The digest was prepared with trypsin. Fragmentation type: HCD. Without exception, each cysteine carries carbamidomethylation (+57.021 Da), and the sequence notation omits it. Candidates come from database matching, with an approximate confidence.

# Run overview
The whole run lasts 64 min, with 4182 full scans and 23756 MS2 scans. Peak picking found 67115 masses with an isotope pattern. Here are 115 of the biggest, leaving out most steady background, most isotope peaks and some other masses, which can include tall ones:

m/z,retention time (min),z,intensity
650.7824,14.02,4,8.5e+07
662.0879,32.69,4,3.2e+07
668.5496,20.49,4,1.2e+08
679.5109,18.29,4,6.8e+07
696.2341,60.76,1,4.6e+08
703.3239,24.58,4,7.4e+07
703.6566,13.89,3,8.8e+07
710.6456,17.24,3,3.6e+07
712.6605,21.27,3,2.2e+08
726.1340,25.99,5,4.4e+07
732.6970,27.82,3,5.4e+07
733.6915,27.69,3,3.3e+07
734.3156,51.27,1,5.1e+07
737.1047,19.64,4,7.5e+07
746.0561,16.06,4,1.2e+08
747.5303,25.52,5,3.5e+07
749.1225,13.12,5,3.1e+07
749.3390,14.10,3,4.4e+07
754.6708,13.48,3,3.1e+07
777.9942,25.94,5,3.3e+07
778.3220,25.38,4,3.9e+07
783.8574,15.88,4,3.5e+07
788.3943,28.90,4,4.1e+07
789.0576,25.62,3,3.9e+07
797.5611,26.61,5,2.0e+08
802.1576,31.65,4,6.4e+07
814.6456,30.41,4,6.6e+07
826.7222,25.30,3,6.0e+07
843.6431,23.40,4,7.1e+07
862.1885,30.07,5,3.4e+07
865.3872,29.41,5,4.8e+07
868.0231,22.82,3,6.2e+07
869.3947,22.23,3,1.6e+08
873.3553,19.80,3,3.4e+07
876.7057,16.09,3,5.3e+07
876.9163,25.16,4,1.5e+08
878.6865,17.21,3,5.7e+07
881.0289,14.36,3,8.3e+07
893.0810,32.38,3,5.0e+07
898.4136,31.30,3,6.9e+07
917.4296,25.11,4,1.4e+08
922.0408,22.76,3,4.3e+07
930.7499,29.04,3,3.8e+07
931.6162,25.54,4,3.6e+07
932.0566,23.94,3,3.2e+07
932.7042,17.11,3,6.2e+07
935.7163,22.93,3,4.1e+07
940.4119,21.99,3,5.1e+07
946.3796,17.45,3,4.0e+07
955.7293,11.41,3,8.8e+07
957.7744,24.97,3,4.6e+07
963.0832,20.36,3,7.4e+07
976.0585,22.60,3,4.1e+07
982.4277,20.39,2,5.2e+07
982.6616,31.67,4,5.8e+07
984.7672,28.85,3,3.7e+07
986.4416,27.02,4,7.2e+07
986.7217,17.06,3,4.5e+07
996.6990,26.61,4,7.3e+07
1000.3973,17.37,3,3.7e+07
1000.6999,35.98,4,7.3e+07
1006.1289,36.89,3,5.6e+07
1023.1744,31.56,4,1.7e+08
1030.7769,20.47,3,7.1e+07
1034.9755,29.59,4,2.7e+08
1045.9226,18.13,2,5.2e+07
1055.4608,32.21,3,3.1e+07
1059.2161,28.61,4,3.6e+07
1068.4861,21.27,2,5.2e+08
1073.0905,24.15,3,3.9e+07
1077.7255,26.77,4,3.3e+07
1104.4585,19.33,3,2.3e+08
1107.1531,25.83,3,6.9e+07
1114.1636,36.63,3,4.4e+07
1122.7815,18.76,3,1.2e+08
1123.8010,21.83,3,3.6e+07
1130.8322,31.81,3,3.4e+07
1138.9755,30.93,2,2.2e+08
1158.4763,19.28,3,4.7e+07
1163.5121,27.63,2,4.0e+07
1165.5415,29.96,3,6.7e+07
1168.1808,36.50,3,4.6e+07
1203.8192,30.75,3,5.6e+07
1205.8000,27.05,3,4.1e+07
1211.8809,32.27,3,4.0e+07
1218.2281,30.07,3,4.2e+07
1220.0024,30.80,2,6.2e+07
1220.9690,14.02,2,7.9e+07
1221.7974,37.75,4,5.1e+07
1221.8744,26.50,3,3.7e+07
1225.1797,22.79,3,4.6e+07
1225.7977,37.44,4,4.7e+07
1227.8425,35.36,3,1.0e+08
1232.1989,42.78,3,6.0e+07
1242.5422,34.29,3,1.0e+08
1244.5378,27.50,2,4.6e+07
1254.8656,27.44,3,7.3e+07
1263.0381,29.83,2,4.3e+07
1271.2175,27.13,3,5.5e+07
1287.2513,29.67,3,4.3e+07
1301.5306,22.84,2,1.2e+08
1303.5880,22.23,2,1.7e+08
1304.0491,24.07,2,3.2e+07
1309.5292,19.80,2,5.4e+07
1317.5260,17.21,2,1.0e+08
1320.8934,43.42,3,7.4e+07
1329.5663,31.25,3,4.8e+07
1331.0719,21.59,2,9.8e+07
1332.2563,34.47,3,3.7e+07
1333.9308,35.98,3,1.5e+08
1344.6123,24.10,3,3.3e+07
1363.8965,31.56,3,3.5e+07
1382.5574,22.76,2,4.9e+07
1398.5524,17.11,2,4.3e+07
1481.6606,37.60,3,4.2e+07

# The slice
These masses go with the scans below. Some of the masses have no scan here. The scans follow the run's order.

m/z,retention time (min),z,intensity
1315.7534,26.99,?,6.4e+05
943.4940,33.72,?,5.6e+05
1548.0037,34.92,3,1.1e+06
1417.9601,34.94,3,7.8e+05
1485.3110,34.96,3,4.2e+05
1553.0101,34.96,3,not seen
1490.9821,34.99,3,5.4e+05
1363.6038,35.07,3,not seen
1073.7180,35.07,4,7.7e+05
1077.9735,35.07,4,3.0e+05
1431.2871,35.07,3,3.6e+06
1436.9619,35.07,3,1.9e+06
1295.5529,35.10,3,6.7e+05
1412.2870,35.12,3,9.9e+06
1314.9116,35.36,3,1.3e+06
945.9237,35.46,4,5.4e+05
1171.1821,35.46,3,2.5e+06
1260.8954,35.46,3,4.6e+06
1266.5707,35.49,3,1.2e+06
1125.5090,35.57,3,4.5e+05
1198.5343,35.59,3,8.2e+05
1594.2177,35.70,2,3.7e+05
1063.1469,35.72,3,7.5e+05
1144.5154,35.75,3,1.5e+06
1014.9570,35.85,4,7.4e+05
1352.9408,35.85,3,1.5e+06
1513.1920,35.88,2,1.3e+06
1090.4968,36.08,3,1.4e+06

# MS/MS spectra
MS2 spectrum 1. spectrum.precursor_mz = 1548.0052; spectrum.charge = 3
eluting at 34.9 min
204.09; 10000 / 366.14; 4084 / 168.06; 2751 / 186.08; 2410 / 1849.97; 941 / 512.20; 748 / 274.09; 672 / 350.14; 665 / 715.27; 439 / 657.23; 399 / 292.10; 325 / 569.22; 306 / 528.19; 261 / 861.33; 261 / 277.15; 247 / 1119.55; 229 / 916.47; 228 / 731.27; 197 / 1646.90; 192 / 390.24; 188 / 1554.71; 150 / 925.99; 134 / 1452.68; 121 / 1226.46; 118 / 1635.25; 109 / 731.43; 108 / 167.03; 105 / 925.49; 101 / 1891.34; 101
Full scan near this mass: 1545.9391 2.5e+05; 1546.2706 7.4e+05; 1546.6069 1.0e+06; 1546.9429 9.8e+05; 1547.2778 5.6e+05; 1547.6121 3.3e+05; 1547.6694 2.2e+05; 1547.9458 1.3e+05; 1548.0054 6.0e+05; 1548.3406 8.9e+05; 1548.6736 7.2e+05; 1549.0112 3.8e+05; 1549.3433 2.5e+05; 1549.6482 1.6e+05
Fragment annotation: y(9) at 916.47, b(2) +YI at 277.15, b(3) +I at 390.24, b(6) +ILD at 731.43, ox HexNAc-2H2O at 168.06, ox HexNAc-H2O at 186.08, ox HexNAc at 204.09, ox NeuAc-H2O at 274.09, ox NeuAc at 292.10, ox HexHexNAc at 366.14, ox HexHexNAcFuc at 512.20, ox Hex2HexNAc at 528.19, ox HexHexNAcNeuAc at 657.23, Y1^2 at 925.49, Y0 at 1646.90, Y1 at 1849.97, Y1^2 iso1 at 925.99
Putative IDs:
1) YIIILDPAISGN(+2993.08)ETK picked at isotope +2: 0.90

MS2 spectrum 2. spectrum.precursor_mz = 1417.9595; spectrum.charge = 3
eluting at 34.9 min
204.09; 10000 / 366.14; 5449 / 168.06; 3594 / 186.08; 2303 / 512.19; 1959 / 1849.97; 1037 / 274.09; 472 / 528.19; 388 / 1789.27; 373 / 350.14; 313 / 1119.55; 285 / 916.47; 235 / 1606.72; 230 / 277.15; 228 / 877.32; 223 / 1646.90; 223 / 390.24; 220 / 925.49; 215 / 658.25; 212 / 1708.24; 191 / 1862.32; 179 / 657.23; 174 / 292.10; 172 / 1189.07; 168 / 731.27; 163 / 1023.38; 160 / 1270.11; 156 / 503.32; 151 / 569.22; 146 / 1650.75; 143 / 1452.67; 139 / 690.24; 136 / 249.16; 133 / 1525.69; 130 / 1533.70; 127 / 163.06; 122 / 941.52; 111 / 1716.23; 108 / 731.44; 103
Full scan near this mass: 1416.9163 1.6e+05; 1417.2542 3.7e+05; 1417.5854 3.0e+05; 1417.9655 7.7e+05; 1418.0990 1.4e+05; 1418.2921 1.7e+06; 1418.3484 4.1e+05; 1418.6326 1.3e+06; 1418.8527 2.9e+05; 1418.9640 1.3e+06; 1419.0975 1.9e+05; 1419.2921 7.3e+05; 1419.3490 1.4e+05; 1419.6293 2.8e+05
Fragment annotation: y(9) at 916.47, b(2) +YI at 277.15, b(3) +I at 390.24, b(4) +I at 503.32, b(6) +LD at 731.44, a(2) at 249.16, ox HexNAc-2H2O at 168.06, ox HexNAc-H2O at 186.08, ox HexNAc at 204.09, ox HexHexNAc at 366.14, ox HexHexNAcFuc at 512.19, ox Hex2HexNAc at 528.19, Y1^2 at 925.49, Y4^2 at 1189.07, Y5^2 at 1270.11, Y0 at 1646.90, Y1 at 1849.97
Putative IDs:
1) YIIILDPAISGNETK, glycosylated (about 2604 Da of glycan, composition uncertain), taking the precursor as the M+1 isotope peak: 0.90

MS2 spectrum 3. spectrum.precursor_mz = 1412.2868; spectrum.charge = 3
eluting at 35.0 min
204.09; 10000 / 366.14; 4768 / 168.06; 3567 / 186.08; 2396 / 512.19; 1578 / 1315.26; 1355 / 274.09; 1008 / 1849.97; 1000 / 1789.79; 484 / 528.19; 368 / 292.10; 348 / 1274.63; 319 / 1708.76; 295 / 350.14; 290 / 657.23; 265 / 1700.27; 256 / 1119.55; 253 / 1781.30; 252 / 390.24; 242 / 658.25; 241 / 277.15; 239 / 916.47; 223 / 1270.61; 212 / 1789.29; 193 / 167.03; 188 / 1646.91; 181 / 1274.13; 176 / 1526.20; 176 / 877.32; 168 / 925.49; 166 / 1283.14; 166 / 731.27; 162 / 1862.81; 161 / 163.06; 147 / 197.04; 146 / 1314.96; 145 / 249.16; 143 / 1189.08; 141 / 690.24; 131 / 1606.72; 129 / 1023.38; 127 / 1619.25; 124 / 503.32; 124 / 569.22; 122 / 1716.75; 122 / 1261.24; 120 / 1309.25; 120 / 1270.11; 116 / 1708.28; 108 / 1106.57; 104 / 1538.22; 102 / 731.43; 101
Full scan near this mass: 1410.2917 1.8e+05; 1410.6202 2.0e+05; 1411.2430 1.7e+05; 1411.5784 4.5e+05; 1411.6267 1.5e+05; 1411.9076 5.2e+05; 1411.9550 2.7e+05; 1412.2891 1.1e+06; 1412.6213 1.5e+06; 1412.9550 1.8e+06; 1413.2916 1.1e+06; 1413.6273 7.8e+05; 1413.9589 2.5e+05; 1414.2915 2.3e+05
Fragment annotation: y(9) at 916.47, b(2) +YI at 277.15, b(3) +I at 390.24, b(4) +I at 503.32, b(6) +LD at 731.43, a(2) at 249.16, ox HexNAc-2H2O at 168.06, ox HexNAc-H2O at 186.08, ox HexNAc at 204.09, ox NeuAc-H2O at 274.09, ox NeuAc at 292.10, ox HexHexNAc at 366.14, ox HexHexNAcFuc at 512.19, ox Hex2HexNAc at 528.19, ox HexHexNAcNeuAc at 657.23, Y1^2 at 925.49, Y4^2 at 1189.08, Y5^2 at 1270.11, Y0 at 1646.91, Y1 at 1849.97, Y5^2 iso1 at 1270.61
Putative IDs:
1) YIIILDPAISGN(+2586.92)ETK picked at isotope +1: 0.90

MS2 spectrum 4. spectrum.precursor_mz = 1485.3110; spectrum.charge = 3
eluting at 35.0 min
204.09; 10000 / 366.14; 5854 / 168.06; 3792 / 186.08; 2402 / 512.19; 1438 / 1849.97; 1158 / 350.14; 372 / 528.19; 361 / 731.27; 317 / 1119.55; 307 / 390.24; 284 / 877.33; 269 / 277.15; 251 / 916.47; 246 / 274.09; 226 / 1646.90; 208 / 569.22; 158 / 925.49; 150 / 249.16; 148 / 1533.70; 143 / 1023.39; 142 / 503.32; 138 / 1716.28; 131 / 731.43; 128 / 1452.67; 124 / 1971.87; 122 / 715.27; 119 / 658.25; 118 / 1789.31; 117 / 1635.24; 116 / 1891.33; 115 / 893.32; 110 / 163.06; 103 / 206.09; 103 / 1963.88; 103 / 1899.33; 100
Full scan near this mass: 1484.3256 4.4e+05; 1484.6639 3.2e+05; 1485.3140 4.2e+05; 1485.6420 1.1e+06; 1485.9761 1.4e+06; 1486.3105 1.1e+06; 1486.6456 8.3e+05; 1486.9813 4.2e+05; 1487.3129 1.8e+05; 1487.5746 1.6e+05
Fragment annotation: y(9) at 916.47, b(2) +YI at 277.15, b(3) +I at 390.24, b(4) +I at 503.32, b(6) +LD at 731.43, a(2) at 249.16, ox HexNAc-2H2O at 168.06, ox HexNAc-H2O at 186.08, ox HexNAc at 204.09, ox HexHexNAc at 366.14, ox HexHexNAcFuc at 512.19, ox Hex2HexNAc at 528.19, Y1^2 at 925.49, Y0 at 1646.90, Y1 at 1849.97
Putative IDs:
1) YIIILDPAISGNETK, glycosylated (about 2807 Da of glycan, composition uncertain): 0.90

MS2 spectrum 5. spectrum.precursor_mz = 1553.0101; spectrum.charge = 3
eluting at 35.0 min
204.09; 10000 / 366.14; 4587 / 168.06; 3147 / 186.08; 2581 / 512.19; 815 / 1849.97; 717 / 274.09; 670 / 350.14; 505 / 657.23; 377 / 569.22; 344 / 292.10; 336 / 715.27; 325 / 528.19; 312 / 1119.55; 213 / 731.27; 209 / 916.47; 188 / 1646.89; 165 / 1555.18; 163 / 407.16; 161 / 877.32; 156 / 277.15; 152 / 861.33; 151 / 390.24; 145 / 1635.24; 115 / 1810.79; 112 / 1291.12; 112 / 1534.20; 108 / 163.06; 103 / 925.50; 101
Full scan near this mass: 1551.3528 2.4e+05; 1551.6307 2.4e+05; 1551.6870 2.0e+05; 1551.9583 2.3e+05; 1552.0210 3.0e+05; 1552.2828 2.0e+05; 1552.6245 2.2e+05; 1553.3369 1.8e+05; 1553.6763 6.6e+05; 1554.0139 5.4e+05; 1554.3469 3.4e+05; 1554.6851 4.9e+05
Fragment annotation: y(9) at 916.47, b(2) +YI at 277.15, b(3) +I at 390.24, ox HexNAc-2H2O at 168.06, ox HexNAc-H2O at 186.08, ox HexNAc at 204.09, ox HexHexNAc at 366.14, ox HexHexNAcFuc at 512.19, ox Hex2HexNAc at 528.19, Y1^2 at 925.50, Y0 at 1646.89, Y1 at 1849.97
Putative IDs:
1) YIIILDPAISGNETK with an N-glycan of about 3010 Da, composition not settled: 0.90

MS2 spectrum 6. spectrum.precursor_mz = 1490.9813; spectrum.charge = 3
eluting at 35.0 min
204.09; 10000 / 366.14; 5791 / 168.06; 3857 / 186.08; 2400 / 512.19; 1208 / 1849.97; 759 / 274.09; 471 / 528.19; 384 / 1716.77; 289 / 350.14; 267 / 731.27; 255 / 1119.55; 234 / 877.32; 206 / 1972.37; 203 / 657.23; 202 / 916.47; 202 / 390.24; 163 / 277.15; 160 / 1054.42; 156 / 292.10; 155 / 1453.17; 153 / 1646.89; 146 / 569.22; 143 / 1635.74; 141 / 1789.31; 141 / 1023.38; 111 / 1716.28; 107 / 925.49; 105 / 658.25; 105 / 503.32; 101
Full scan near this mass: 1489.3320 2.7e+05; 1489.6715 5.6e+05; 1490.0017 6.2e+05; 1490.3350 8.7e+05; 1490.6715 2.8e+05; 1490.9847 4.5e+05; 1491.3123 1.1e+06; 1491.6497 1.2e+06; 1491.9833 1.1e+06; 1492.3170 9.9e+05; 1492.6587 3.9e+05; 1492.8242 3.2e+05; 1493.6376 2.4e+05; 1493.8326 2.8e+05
Fragment annotation: y(9) at 916.47, b(2) +YI at 277.15, b(3) +I at 390.24, b(4) +I at 503.32, ox HexNAc-2H2O at 168.06, ox HexNAc-H2O at 186.08, ox HexNAc at 204.09, ox HexHexNAc at 366.14, ox HexHexNAcFuc at 512.19, ox Hex2HexNAc at 528.19, Y1^2 at 925.49, Y0 at 1646.89, Y1 at 1849.97
Putative IDs:
1) YIIILDPAISGNETK, glycosylated (about 2823 Da of glycan, composition uncertain), taking the precursor as the M+1 isotope peak: 0.90

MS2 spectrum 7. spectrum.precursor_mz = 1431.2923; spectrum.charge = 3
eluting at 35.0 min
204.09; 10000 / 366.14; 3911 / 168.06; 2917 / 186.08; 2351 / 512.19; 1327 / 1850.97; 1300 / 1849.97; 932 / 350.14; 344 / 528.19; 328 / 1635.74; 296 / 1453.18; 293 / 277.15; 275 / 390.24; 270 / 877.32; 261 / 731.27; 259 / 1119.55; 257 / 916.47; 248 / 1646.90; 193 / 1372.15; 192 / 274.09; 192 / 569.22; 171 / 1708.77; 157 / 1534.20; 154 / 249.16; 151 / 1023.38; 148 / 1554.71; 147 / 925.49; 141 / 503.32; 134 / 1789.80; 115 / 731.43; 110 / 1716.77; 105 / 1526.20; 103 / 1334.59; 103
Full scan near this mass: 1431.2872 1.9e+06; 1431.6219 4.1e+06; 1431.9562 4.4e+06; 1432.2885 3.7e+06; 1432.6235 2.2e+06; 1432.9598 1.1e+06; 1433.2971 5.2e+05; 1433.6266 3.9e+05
Fragment annotation: y(9) at 916.47, b(2) +YI at 277.15, b(3) +I at 390.24, b(4) +I at 503.32, b(6) +LD at 731.43, a(2) at 249.16, ox HexNAc-2H2O at 168.06, ox HexNAc-H2O at 186.08, ox HexNAc at 204.09, ox HexHexNAc at 366.14, ox HexHexNAcFuc at 512.19, ox Hex2HexNAc at 528.19, Y1^2 at 925.49, Y0 at 1646.90, Y1 at 1849.97, Y1 iso1 at 1850.97
Putative IDs:
1) YIIILDPAISGNETK with an N-glycan of about 2645 Da, composition not settled: 0.90

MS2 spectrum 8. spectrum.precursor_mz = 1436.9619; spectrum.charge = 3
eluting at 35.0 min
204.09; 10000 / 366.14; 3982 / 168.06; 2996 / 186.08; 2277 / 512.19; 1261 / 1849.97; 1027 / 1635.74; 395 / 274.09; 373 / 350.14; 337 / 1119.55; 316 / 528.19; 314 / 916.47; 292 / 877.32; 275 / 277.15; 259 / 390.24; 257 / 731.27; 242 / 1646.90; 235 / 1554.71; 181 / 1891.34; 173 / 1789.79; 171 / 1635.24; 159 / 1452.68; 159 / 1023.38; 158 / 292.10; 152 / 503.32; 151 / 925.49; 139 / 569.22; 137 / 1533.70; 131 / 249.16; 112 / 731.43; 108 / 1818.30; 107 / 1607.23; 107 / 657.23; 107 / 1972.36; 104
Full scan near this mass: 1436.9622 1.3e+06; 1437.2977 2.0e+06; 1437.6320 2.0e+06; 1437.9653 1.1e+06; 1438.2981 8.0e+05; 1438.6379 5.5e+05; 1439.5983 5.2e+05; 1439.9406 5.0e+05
Fragment annotation: y(9) at 916.47, b(2) +YI at 277.15, b(3) +I at 390.24, b(4) +I at 503.32, b(6) +LD at 731.43, a(2) at 249.16, ox HexNAc-2H2O at 168.06, ox HexNAc-H2O at 186.08, ox HexNAc at 204.09, ox HexHexNAc at 366.14, ox HexHexNAcFuc at 512.19, ox Hex2HexNAc at 528.19, Y1^2 at 925.49, Y0 at 1646.90, Y1 at 1849.97
Putative IDs:
1) YIIILDPAISGNETK plus an N-glycan near 2661 Da; its composition is open, taking the precursor as the M+1 isotope peak: 0.90

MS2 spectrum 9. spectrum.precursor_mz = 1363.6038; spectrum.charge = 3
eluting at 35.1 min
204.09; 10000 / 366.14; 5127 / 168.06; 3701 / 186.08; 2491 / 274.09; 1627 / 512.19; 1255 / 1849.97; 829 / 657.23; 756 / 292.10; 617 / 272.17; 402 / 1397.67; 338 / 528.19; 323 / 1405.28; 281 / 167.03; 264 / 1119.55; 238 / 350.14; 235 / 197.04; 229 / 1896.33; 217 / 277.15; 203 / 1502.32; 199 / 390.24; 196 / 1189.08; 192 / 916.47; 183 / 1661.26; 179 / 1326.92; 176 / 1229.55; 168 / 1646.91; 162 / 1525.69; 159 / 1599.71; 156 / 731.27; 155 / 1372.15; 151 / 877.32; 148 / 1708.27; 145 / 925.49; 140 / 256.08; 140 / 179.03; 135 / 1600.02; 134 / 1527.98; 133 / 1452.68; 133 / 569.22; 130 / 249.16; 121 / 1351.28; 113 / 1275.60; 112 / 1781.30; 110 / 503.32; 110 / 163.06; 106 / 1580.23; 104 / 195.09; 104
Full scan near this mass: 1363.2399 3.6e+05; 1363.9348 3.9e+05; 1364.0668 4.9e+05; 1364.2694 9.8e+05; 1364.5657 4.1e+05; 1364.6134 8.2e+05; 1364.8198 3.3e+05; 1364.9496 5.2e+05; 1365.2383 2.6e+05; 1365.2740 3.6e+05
Fragment annotation: y(9) at 916.47, b(2) +YI at 277.15, b(3) +I at 390.24, b(4) +I at 503.32, a(2) at 249.16, ox HexNAc-2H2O at 168.06, ox HexNAc-H2O at 186.08, ox HexNAc at 204.09, ox HexHexNAc at 366.14, ox HexHexNAcFuc at 512.19, ox Hex2HexNAc at 528.19, Y1^2 at 925.49, Y4^2 at 1189.08, Y0 at 1646.91, Y1 at 1849.97
Putative IDs:
1) YIIILDPAISGNETK with an N-glycan of about 2442 Da, composition not settled: 0.90

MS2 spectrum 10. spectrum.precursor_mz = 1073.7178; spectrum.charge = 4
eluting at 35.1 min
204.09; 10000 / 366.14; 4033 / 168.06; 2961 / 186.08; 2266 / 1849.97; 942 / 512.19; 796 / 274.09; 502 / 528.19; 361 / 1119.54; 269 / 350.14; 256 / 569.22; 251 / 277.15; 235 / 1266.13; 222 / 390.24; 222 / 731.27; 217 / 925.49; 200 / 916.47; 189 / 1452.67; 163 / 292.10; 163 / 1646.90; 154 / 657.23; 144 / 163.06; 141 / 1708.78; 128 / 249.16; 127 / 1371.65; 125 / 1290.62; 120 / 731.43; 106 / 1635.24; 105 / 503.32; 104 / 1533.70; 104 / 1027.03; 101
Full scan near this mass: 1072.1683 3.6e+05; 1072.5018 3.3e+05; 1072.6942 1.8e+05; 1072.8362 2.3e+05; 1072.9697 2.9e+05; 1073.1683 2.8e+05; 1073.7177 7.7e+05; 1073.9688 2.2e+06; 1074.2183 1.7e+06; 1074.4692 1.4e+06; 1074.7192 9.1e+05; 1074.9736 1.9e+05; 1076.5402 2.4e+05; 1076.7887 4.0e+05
Fragment annotation: y(9) at 916.47, b(2) +YI at 277.15, b(3) +I at 390.24, b(4) +I at 503.32, b(6) +LD at 731.43, a(2) at 249.16, ox HexNAc-2H2O at 168.06, ox HexNAc-H2O at 186.08, ox HexNAc at 204.09, ox HexHexNAc at 366.14, ox HexHexNAcFuc at 512.19, ox Hex2HexNAc at 528.19, Y1^2 at 925.49, Y2^2 at 1027.03, Y0 at 1646.90, Y1 at 1849.97
Putative IDs:
1) YIIILDPAISGNETK, glycosylated (about 2645 Da of glycan, composition uncertain): 0.90

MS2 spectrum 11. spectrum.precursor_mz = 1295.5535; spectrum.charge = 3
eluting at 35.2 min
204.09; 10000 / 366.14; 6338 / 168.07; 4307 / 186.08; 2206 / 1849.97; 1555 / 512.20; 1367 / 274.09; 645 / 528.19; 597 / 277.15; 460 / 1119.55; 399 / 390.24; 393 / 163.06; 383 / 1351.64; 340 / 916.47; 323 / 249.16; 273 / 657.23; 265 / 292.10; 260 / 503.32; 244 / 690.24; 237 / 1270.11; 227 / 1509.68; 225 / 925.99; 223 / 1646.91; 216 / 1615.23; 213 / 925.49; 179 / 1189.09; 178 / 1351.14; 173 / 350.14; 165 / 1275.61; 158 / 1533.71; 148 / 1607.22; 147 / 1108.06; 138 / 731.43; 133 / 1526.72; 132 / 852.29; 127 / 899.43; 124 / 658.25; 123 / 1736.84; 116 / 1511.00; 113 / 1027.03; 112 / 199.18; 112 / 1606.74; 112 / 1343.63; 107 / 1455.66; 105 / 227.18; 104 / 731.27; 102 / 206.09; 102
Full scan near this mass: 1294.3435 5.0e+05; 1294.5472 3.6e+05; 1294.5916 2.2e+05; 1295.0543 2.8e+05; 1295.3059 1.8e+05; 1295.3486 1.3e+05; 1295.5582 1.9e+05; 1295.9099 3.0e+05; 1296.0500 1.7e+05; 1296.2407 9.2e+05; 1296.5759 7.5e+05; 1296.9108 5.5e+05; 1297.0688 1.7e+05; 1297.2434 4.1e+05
Fragment annotation: y(9) at 916.47, b(2) +YI at 277.15, b(3) +I at 390.24, b(4) +I at 503.32, b(6) +LD at 731.43, a(2) at 249.16, ox HexNAc-2H2O at 168.07, ox HexNAc-H2O at 186.08, ox HexNAc at 204.09, ox NeuAc-H2O at 274.09, ox NeuAc at 292.10, ox HexHexNAc at 366.14, ox Hex2HexNAc at 528.19, ox HexHexNAcNeuAc at 657.23, Y1^2 at 925.49, Y2^2 at 1027.03, Y3^2 at 1108.06, Y4^2 at 1189.09, Y5^2 at 1270.11, Y0 at 1646.91, Y1 at 1849.97, internal II-CO at 199.18, internal II at 227.18, Y1^2 iso1 at 925.99
Putative IDs:
1) YIIILDPAISGNETK plus an N-glycan near 2238 Da; its composition is open: 0.90

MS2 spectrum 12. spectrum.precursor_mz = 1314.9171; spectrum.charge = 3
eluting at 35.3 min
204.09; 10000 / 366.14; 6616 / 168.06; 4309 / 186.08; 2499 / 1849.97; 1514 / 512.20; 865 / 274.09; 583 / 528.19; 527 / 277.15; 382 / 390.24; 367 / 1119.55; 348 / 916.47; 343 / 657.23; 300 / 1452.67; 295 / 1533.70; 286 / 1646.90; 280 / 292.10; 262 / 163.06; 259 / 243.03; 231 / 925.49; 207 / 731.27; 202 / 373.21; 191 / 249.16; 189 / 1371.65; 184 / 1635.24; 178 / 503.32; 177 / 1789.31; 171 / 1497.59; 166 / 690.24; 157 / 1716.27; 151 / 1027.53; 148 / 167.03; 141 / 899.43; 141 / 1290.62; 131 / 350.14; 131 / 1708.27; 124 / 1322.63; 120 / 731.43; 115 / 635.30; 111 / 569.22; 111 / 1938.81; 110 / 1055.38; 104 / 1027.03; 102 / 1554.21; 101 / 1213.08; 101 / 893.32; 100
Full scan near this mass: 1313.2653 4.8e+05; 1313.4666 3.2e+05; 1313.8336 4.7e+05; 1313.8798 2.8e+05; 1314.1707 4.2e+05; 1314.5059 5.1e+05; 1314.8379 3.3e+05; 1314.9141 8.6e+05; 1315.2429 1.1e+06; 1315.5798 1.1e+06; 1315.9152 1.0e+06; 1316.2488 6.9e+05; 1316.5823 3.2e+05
Fragment annotation: y(6) at 635.30, y(9) +PAI at 916.47, b(2) +YI at 277.15, b(3) +I at 390.24, b(4) +I at 503.32, b(6) +LD at 731.43, y(9)-NH3 at 899.43, a(2) at 249.16, ox HexNAc-2H2O at 168.06, ox HexNAc-H2O at 186.08, ox HexNAc at 204.09, ox HexHexNAc at 366.14, ox HexHexNAcFuc at 512.20, ox Hex2HexNAc at 528.19, Y1^2 at 925.49, Y2^2 at 1027.03, Y0 at 1646.90, Y1 at 1849.97, Y2^2 iso1 at 1027.53
Putative IDs:
1) YIIILDPAISGNETK with an N-glycan of about 2296 Da, composition not settled: 0.90

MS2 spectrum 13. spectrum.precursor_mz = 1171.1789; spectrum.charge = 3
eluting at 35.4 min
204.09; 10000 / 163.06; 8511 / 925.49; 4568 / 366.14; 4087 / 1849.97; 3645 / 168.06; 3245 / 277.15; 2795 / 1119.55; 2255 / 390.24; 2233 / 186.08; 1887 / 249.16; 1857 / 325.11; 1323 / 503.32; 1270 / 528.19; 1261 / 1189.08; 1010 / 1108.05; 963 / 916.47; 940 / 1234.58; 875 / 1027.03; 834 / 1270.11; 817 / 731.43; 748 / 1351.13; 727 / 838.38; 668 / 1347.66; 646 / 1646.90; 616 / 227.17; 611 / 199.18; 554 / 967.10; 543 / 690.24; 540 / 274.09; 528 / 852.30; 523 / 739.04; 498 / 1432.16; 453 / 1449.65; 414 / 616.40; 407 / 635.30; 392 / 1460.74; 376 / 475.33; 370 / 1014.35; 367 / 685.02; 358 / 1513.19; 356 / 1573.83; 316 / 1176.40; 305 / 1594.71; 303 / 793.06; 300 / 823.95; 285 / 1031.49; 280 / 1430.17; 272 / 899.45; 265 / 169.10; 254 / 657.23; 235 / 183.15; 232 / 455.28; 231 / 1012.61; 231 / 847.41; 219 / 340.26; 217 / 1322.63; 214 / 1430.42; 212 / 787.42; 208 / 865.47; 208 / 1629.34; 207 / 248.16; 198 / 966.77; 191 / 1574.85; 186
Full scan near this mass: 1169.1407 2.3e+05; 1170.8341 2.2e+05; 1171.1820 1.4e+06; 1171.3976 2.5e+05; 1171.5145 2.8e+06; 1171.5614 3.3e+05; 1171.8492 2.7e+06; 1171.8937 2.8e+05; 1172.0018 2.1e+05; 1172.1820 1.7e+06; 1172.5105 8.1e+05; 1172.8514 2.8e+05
Fragment annotation: y(2) +TK at 248.16, y(6) at 635.30, y(9) +PAI at 916.47, y(10) +D at 1031.49, b(2) +YI at 277.15, b(3) +I at 390.24, b(4) +I at 503.32, b(5) +L at 616.40, b(6) +D at 731.43, b(9) +PAI at 1012.61, y(9)-NH3 at 899.45, a(2) at 249.16, a(4) at 475.33, ox HexNAc-2H2O at 168.06, ox HexNAc-H2O at 186.08, ox HexNAc at 204.09, ox HexHexNAc at 366.14, ox Hex2HexNAc at 528.19, Y2^3 at 685.02, Y3^3 at 739.04, Y4^3 at 793.06, Y0^2 at 823.95, Y1^2 at 925.49, Y2^2 at 1027.03, Y3^2 at 1108.05, Y4^2 at 1189.08, Y5^2 at 1270.11, Y0 at 1646.90, Y1 at 1849.97, internal PA at 169.10, internal II-CO at 199.18, internal II at 227.17, internal III at 340.26, internal IILD at 455.28
Putative IDs:
1) YIIILDPAISGNETK carrying about 1865 Da of N-glycan of unsettled composition: 0.90

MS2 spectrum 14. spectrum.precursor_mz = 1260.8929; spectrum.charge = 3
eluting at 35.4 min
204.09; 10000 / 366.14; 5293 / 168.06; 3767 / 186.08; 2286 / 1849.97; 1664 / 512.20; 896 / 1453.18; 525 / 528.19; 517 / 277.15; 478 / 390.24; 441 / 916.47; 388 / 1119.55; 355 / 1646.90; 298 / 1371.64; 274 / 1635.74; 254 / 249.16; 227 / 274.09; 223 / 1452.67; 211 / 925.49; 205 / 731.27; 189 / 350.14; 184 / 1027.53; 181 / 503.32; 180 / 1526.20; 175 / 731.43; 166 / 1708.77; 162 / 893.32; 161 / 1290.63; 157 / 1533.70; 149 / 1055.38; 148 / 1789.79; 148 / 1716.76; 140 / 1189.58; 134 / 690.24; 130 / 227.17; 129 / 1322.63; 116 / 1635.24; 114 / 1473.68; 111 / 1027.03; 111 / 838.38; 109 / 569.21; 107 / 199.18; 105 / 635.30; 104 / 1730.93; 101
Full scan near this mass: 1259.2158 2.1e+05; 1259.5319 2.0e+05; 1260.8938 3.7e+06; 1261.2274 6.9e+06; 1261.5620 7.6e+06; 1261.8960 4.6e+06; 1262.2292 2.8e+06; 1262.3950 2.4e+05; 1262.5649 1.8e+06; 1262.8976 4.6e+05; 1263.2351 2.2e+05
Fragment annotation: y(6) at 635.30, y(9) +PAI at 916.47, b(2) +YI at 277.15, b(3) +I at 390.24, b(4) +I at 503.32, b(6) +LD at 731.43, a(2) at 249.16, ox HexNAc-2H2O at 168.06, ox HexNAc-H2O at 186.08, ox HexNAc at 204.09, ox HexHexNAc at 366.14, ox HexHexNAcFuc at 512.20, ox Hex2HexNAc at 528.19, Y1^2 at 925.49, Y2^2 at 1027.03, Y0 at 1646.90, Y1 at 1849.97, internal II-CO at 199.18, internal II at 227.17, Y2^2 iso1 at 1027.53
Putative IDs:
1) YIIILDPAISGN(+2133.77)ETK: 0.90

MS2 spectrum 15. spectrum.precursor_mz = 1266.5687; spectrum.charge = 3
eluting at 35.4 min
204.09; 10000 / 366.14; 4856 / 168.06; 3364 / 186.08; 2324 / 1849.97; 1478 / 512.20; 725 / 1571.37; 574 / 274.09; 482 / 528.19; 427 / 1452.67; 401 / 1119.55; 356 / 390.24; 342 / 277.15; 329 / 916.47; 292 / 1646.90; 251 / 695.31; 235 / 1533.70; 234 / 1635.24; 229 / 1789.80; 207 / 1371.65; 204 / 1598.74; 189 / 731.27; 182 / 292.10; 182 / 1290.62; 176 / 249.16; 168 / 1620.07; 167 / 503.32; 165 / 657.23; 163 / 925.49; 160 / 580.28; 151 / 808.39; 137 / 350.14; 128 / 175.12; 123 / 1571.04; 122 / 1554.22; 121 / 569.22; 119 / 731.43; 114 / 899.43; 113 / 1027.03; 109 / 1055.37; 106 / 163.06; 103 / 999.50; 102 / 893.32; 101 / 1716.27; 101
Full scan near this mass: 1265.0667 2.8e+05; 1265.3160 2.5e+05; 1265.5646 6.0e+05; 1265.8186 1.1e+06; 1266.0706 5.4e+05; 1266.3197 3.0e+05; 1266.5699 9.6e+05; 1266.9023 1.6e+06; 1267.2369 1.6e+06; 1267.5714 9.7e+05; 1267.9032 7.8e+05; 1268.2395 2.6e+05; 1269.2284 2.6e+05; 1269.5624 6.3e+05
Fragment annotation: y(9) at 916.47, b(2) +YI at 277.15, b(3) +I at 390.24, b(4) +I at 503.32, b(6) +LD at 731.43, a(2) at 249.16, ox HexNAc-2H2O at 168.06, ox HexNAc-H2O at 186.08, ox HexNAc at 204.09, ox HexHexNAc at 366.14, ox Hex2HexNAc at 528.19, Y1^2 at 925.49, Y2^2 at 1027.03, Y0 at 1646.90, Y1 at 1849.97
Putative IDs:
1) YIIILDPAISGNETK, glycosylated (about 2150 Da of glycan, composition uncertain), taking the precursor as the M+1 isotope peak: 0.90

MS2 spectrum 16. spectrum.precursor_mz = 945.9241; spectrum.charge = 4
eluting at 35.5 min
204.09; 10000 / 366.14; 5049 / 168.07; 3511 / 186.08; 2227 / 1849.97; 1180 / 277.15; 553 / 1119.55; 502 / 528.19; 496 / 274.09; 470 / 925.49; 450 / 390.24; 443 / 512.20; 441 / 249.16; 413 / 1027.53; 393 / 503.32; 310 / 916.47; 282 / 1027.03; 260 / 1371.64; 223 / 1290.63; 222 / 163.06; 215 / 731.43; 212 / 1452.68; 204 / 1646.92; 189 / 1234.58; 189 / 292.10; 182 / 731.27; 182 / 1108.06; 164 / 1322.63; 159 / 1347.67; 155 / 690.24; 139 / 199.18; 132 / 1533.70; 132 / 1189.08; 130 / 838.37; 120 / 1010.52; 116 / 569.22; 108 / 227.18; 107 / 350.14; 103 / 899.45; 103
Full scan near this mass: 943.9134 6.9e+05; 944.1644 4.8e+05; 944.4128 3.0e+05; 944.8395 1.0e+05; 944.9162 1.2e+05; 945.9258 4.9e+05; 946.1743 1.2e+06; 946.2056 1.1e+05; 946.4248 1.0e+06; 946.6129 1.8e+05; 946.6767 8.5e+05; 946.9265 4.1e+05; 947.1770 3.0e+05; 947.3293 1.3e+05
Fragment annotation: y(9) at 916.47, b(2) +YI at 277.15, b(3) +I at 390.24, b(4) +I at 503.32, b(6) +LD at 731.43, y(9)-NH3 at 899.45, a(2) at 249.16, ox HexNAc-2H2O at 168.07, ox HexNAc-H2O at 186.08, ox HexNAc at 204.09, ox HexHexNAc at 366.14, ox HexHexNAcFuc at 512.20, ox Hex2HexNAc at 528.19, Y1^2 at 925.49, Y2^2 at 1027.03, Y3^2 at 1108.06, Y4^2 at 1189.08, Y1 at 1849.97, internal II-CO at 199.18, internal II at 227.18, Y2^2 iso1 at 1027.53
Putative IDs:
1) YIIILDPAISGNETK, glycosylated (about 2134 Da of glycan, composition uncertain): 0.90

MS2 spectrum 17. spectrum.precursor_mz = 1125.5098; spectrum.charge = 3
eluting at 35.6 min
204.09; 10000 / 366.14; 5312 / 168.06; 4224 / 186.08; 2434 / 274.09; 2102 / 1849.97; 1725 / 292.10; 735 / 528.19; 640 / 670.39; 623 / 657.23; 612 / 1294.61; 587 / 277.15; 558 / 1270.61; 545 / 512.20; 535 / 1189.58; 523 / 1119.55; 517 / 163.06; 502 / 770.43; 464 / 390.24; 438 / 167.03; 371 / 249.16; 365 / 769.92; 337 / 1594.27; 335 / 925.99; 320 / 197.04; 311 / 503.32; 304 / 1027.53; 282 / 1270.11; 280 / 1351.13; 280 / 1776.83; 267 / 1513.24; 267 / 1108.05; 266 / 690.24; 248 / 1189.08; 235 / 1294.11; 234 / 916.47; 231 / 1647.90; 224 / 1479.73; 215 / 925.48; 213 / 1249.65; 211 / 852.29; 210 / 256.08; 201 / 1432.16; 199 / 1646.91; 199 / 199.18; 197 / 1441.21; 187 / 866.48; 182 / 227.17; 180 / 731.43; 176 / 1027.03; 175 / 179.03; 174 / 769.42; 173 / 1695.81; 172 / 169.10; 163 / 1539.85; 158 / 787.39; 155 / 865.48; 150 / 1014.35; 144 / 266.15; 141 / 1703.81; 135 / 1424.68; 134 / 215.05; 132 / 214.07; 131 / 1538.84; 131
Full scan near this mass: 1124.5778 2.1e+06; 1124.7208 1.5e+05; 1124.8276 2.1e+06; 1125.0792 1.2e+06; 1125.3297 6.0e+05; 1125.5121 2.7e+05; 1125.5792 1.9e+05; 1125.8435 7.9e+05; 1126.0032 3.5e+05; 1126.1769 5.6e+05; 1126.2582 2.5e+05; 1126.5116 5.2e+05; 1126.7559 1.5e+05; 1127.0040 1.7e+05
Fragment annotation: y(9) at 916.47, b(2) +YI at 277.15, b(3) +I at 390.24, b(4) +I at 503.32, b(6) +LD at 731.43, a(2) at 249.16, ox HexNAc-2H2O at 168.06, ox HexNAc-H2O at 186.08, ox HexNAc at 204.09, ox HexHexNAc at 366.14, ox HexHexNAcFuc at 512.20, ox Hex2HexNAc at 528.19, Y1^2 at 925.48, Y2^2 at 1027.03, Y3^2 at 1108.05, Y4^2 at 1189.08, Y5^2 at 1270.11, Y0 at 1646.91, Y1 at 1849.97, internal PA at 169.10, internal II-CO at 199.18, internal II at 227.17, Y1^2 iso1 at 925.99, Y2^2 iso1 at 1027.53, Y4^2 iso1 at 1189.58, Y5^2 iso1 at 1270.61, Y0 iso1 at 1647.90
Putative IDs:
1) YIIILDPAISGNETK carrying about 1728 Da of N-glycan of unsettled composition: 0.90

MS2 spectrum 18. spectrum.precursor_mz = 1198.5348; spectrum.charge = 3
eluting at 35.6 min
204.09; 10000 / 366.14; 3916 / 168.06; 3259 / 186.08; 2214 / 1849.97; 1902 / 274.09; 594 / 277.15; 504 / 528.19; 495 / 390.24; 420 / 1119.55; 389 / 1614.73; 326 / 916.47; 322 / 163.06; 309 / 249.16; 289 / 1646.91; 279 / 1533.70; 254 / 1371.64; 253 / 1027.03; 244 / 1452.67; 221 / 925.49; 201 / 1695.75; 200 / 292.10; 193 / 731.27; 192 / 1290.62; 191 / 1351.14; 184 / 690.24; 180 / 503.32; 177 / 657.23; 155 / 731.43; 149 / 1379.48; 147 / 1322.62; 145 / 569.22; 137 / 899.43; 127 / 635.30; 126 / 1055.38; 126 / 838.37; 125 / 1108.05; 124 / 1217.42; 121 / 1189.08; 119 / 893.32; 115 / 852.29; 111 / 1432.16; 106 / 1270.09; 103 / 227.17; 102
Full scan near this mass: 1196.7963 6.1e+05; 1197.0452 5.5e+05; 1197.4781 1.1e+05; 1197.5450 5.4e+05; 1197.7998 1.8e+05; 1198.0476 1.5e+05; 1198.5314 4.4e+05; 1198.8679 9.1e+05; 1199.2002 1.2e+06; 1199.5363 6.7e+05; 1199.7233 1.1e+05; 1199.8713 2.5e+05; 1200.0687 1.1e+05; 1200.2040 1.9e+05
Fragment annotation: y(6) at 635.30, y(9) +PAI at 916.47, b(2) +YI at 277.15, b(3) +I at 390.24, b(4) +I at 503.32, b(6) +LD at 731.43, y(9)-NH3 at 899.43, a(2) at 249.16, ox HexNAc-2H2O at 168.06, ox HexNAc-H2O at 186.08, ox HexNAc at 204.09, ox HexHexNAc at 366.14, ox Hex2HexNAc at 528.19, Y1^2 at 925.49, Y2^2 at 1027.03, Y3^2 at 1108.05, Y4^2 at 1189.08, Y0 at 1646.91, Y1 at 1849.97, internal II at 227.17
Putative IDs:
1) YIIILDPAISGNETK carrying about 1947 Da of N-glycan of unsettled composition: 0.90

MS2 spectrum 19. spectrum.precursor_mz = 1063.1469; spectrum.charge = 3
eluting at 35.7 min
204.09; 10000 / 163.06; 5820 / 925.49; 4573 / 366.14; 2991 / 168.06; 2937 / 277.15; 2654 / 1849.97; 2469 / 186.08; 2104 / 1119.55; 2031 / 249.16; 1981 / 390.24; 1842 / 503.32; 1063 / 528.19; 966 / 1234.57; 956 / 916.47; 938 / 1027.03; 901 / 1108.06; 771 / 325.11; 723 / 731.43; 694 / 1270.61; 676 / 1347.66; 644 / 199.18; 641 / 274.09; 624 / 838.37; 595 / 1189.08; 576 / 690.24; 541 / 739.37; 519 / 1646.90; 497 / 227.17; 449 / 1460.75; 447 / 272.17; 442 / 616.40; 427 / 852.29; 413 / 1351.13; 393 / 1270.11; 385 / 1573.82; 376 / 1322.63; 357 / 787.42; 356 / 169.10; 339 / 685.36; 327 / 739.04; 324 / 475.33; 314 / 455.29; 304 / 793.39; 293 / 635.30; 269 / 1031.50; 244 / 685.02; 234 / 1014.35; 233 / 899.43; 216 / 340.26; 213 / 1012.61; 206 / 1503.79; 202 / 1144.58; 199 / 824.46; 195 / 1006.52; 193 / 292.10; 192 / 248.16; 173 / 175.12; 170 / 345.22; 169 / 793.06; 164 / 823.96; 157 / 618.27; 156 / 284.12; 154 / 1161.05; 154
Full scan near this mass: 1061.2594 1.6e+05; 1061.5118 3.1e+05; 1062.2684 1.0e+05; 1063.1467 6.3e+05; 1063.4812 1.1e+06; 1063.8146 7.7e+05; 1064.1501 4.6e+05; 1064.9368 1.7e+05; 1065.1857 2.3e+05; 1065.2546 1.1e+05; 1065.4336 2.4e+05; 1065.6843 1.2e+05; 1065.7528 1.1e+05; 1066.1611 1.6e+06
Fragment annotation: y(2) +TK at 248.16, y(6) at 635.30, y(9) +PAI at 916.47, y(10) +D at 1031.50, y(11) +L at 1144.58, b(2) +YI at 277.15, b(3) +I at 390.24, b(4) +I at 503.32, b(5) +L at 616.40, b(6) +D at 731.43, b(9) +PAI at 1012.61, y(6)-NH3 at 618.27, a(2) at 249.16, a(4) at 475.33, ox HexNAc-2H2O at 168.06, ox HexNAc-H2O at 186.08, ox HexNAc at 204.09, ox HexHexNAc at 366.14, ox Hex2HexNAc at 528.19, Y2^3 at 685.02, Y3^3 at 739.04, Y4^3 at 793.06, Y0^2 at 823.96, Y1^2 at 925.49, Y2^2 at 1027.03, Y3^2 at 1108.06, Y4^2 at 1189.08, Y5^2 at 1270.11, Y0 at 1646.90, Y1 at 1849.97, internal PA at 169.10, internal II-CO at 199.18, internal II at 227.17, internal DPA at 284.12, internal III at 340.26, internal IILD at 455.29, Y2^3 iso1 at 685.36, Y3^3 iso1 at 739.37, Y4^3 iso1 at 793.39, Y0^2 iso1 at 824.46, Y5^2 iso1 at 1270.61
Putative IDs:
1) YIIILDPAISGNETK carrying about 1541 Da of N-glycan of unsettled composition: 0.90

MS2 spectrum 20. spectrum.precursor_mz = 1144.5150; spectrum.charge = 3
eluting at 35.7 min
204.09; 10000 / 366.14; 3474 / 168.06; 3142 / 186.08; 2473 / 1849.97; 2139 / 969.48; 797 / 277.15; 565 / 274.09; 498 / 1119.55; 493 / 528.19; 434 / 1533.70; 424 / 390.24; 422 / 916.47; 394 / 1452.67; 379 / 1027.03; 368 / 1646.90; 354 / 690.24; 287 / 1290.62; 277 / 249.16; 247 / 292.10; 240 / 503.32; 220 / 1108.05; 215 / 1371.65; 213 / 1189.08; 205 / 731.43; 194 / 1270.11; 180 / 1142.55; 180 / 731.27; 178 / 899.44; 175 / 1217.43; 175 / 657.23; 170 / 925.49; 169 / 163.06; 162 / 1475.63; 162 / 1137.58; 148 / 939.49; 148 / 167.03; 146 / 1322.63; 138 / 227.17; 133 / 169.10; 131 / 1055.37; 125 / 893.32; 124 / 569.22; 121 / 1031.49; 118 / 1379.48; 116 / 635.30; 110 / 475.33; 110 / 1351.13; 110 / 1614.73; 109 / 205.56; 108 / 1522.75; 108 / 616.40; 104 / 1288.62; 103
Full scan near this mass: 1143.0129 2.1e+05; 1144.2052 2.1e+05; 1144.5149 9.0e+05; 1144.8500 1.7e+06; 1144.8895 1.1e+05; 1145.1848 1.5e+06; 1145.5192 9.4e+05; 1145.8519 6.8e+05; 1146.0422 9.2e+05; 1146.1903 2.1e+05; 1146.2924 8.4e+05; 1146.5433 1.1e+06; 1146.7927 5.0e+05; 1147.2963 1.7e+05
Fragment annotation: y(6) at 635.30, y(9) +PAI at 916.47, y(10) +D at 1031.49, b(2) +YI at 277.15, b(3) +I at 390.24, b(4) +I at 503.32, b(5) +L at 616.40, b(6) +D at 731.43, y(9)-NH3 at 899.44, a(2) at 249.16, a(4) at 475.33, ox HexNAc-2H2O at 168.06, ox HexNAc-H2O at 186.08, ox HexNAc at 204.09, ox HexHexNAc at 366.14, ox Hex2HexNAc at 528.19, Y1^2 at 925.49, Y2^2 at 1027.03, Y3^2 at 1108.05, Y4^2 at 1189.08, Y5^2 at 1270.11, Y0 at 1646.90, Y1 at 1849.97, internal PA at 169.10, internal II at 227.17
Putative IDs:
1) YIIILDPAISGNETK plus an N-glycan near 1785 Da; its composition is open: 0.90

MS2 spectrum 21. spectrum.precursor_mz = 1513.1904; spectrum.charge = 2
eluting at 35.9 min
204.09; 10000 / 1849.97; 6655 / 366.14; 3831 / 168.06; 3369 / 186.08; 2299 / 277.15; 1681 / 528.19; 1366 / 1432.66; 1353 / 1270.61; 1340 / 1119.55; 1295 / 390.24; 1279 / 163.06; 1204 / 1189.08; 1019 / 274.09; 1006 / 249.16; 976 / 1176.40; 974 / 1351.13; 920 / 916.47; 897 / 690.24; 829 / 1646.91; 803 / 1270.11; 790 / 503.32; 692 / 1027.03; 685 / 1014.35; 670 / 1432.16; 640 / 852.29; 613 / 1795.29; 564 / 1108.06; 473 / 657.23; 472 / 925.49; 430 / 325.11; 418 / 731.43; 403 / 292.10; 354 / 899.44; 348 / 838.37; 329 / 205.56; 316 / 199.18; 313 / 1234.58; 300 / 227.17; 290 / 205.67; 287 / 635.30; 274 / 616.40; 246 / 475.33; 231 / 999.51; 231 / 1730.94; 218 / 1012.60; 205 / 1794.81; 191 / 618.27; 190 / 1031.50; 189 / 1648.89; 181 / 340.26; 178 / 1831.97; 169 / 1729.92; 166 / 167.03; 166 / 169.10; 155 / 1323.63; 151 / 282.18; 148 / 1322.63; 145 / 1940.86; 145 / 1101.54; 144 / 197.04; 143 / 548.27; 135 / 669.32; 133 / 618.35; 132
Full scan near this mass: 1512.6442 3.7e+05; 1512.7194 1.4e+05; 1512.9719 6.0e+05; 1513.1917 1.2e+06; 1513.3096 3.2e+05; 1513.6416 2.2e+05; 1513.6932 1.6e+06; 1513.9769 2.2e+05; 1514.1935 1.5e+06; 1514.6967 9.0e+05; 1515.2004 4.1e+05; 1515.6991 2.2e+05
Fragment annotation: y(5) at 548.27, y(6) +S at 635.30, y(9) +PAI at 916.47, y(10) +D at 1031.50, b(2) +YI at 277.15, b(3) +I at 390.24, b(4) +I at 503.32, b(5) +L at 616.40, b(6) +D at 731.43, b(9) +PAI at 1012.60, y(6)-NH3 at 618.27, y(9)-NH3 at 899.44, a(2) at 249.16, a(4) at 475.33, ox HexNAc-2H2O at 168.06, ox HexNAc-H2O at 186.08, ox HexNAc at 204.09, ox HexHexNAc at 366.14, ox Hex2HexNAc at 528.19, Y1^2 at 925.49, Y2^2 at 1027.03, Y3^2 at 1108.06, Y4^2 at 1189.08, Y5^2 at 1270.11, Y0 at 1646.91, Y1 at 1849.97, internal PA at 169.10, internal II-CO at 199.18, internal II at 227.17, internal PAI at 282.18, internal III at 340.26, Y5^2 iso1 at 1270.61
Putative IDs:
1) YIIILDPAISGNETK carrying about 1378 Da of N-glycan of unsettled composition: 0.90

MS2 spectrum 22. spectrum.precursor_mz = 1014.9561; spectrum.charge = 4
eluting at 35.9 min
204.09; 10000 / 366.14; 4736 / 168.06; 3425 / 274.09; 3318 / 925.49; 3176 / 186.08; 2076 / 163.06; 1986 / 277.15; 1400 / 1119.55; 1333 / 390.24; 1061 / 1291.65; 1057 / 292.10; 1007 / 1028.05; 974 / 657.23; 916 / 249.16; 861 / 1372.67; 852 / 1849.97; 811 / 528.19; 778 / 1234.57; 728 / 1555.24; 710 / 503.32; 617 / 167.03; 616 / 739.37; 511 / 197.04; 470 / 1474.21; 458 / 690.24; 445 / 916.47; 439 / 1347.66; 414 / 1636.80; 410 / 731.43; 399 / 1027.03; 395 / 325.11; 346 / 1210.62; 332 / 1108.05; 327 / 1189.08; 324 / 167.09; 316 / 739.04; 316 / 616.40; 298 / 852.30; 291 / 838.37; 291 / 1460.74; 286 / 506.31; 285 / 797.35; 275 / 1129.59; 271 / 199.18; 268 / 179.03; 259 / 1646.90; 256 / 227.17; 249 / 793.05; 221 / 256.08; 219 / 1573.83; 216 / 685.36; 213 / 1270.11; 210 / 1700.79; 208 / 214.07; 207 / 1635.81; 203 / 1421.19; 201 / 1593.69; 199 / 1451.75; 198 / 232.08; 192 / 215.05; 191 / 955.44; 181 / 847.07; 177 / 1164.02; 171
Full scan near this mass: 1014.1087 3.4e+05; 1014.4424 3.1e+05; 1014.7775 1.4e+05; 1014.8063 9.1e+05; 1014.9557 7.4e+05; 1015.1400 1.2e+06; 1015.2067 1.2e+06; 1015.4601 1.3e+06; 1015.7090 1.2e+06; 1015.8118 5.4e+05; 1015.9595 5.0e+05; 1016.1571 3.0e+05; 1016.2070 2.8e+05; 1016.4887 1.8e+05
Fragment annotation: y(9) at 916.47, b(2) +YI at 277.15, b(3) +I at 390.24, b(4) +I at 503.32, b(5) +L at 616.40, b(6) +D at 731.43, a(2) at 249.16, ox HexNAc-2H2O at 168.06, ox HexNAc-H2O at 186.08, ox HexNAc at 204.09, ox NeuAc-H2O at 274.09, ox NeuAc at 292.10, ox HexHexNAc at 366.14, ox Hex2HexNAc at 528.19, ox HexHexNAcNeuAc at 657.23, Y3^3 at 739.04, Y4^3 at 793.05, Y5^3 at 847.07, Y1^2 at 925.49, Y2^2 at 1027.03, Y3^2 at 1108.05, Y4^2 at 1189.08, Y5^2 at 1270.11, Y0 at 1646.90, Y1 at 1849.97, internal II-CO at 199.18, internal II at 227.17, Y3^3 iso1 at 739.37
Putative IDs:
1) YIIILDPAISGNETK, glycosylated (about 2409 Da of glycan, composition uncertain), taking the precursor as the M+1 isotope peak: 0.90

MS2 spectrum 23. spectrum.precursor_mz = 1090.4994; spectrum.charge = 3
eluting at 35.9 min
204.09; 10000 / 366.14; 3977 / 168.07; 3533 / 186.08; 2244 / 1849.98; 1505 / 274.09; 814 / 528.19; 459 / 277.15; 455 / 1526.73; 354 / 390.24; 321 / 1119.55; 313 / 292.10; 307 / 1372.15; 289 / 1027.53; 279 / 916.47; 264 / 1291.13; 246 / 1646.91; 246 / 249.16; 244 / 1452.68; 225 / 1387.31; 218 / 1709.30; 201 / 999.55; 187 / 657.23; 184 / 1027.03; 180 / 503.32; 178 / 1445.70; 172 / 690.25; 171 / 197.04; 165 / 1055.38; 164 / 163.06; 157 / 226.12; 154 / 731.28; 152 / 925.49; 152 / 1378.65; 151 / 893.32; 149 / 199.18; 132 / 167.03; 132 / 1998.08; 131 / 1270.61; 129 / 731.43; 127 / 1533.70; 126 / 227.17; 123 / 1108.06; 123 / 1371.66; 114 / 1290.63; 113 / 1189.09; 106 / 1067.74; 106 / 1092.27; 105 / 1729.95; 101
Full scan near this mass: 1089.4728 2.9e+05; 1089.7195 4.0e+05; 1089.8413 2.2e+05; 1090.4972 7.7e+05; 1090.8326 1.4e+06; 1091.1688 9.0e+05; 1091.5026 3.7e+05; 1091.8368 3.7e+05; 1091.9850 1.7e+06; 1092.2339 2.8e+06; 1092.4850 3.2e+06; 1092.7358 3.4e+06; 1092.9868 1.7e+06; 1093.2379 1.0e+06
Fragment annotation: y(9) at 916.47, b(2) +YI at 277.15, b(3) +I at 390.24, b(4) +I at 503.32, b(6) +LD at 731.43, a(2) at 249.16, ox HexNAc-2H2O at 168.07, ox HexNAc-H2O at 186.08, ox HexNAc at 204.09, ox HexHexNAc at 366.14, ox Hex2HexNAc at 528.19, Y1^2 at 925.49, Y2^2 at 1027.03, Y3^2 at 1108.06, Y4^2 at 1189.09, Y0 at 1646.91, Y1 at 1849.98, internal II-CO at 199.18, internal II at 227.17, Y2^2 iso1 at 1027.53
Putative IDs:
1) YIIILDPAISGNETK carrying about 1623 Da of N-glycan of unsettled composition: 0.90

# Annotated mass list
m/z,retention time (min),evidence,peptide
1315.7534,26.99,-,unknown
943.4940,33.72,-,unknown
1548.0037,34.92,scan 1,YIIILDPAISGN(+2993.08)ETK picked at isotope +2
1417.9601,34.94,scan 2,"YIIILDPAISGNETK plus an N-glycan near 2604 Da; its composition is open, taking the precursor as the M+1 isotope peak"
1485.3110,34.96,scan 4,"YIIILDPAISGNETK, glycosylated (about 2807 Da of glycan, composition uncertain)"
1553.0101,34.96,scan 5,"YIIILDPAISGNETK with an N-glycan of about 3010 Da, composition not settled"
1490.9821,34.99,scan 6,"YIIILDPAISGNETK, glycosylated (about 2823 Da of glycan, composition uncertain), taking the precursor as the M+1 isotope peak"
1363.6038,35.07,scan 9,YIIILDPAISGNETK plus an N-glycan near 2442 Da; its composition is open
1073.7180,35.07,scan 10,"YIIILDPAISGNETK with an N-glycan of about 2645 Da, composition not settled"
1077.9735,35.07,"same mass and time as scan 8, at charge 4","YIIILDPAISGNETK with an N-glycan of about 2661 Da, composition not settled, taking the precursor as the M+1 isotope peak"
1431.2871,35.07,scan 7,"YIIILDPAISGNETK, glycosylated (about 2645 Da of glycan, composition uncertain)"
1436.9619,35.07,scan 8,"YIIILDPAISGNETK with an N-glycan of about 2661 Da, composition not settled, taking the precursor as the M+1 isotope peak"
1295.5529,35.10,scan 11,"YIIILDPAISGNETK, glycosylated (about 2238 Da of glycan, composition uncertain)"
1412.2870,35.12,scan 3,YIIILDPAISGN(+2586.92)ETK picked at isotope +1
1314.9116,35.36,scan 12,YIIILDPAISGNETK plus an N-glycan near 2296 Da; its composition is open
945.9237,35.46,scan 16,"YIIILDPAISGNETK with an N-glycan of about 2134 Da, composition not settled"
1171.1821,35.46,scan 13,YIIILDPAISGNETK carrying about 1865 Da of N-glycan of unsettled composition
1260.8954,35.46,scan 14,YIIILDPAISGN(+2133.77)ETK
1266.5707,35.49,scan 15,"YIIILDPAISGNETK plus an N-glycan near 2150 Da; its composition is open, taking the precursor as the M+1 isotope peak"
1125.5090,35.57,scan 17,"YIIILDPAISGNETK, glycosylated (about 1728 Da of glycan, composition uncertain)"
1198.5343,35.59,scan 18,"YIIILDPAISGNETK with an N-glycan of about 1947 Da, composition not settled"
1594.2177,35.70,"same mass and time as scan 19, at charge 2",YIIILDPAISGNETK plus an N-glycan near 1541 Da; its composition is open
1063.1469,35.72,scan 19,"YIIILDPAISGNETK, glycosylated (about 1541 Da of glycan, composition uncertain)"
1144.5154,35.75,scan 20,YIIILDPAISGNETK carrying about 1785 Da of N-glycan of unsettled composition
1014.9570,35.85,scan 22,"YIIILDPAISGNETK carrying about 2409 Da of N-glycan of unsettled composition, taking the precursor as the M+1 isotope peak"
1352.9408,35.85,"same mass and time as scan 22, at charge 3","YIIILDPAISGNETK plus an N-glycan near 2409 Da; its composition is open, taking the precursor as the M+1 isotope peak"
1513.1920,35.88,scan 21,YIIILDPAISGNETK carrying about 1378 Da of N-glycan of unsettled composition
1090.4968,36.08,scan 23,"YIIILDPAISGNETK with an N-glycan of about 1623 Da, composition not settled"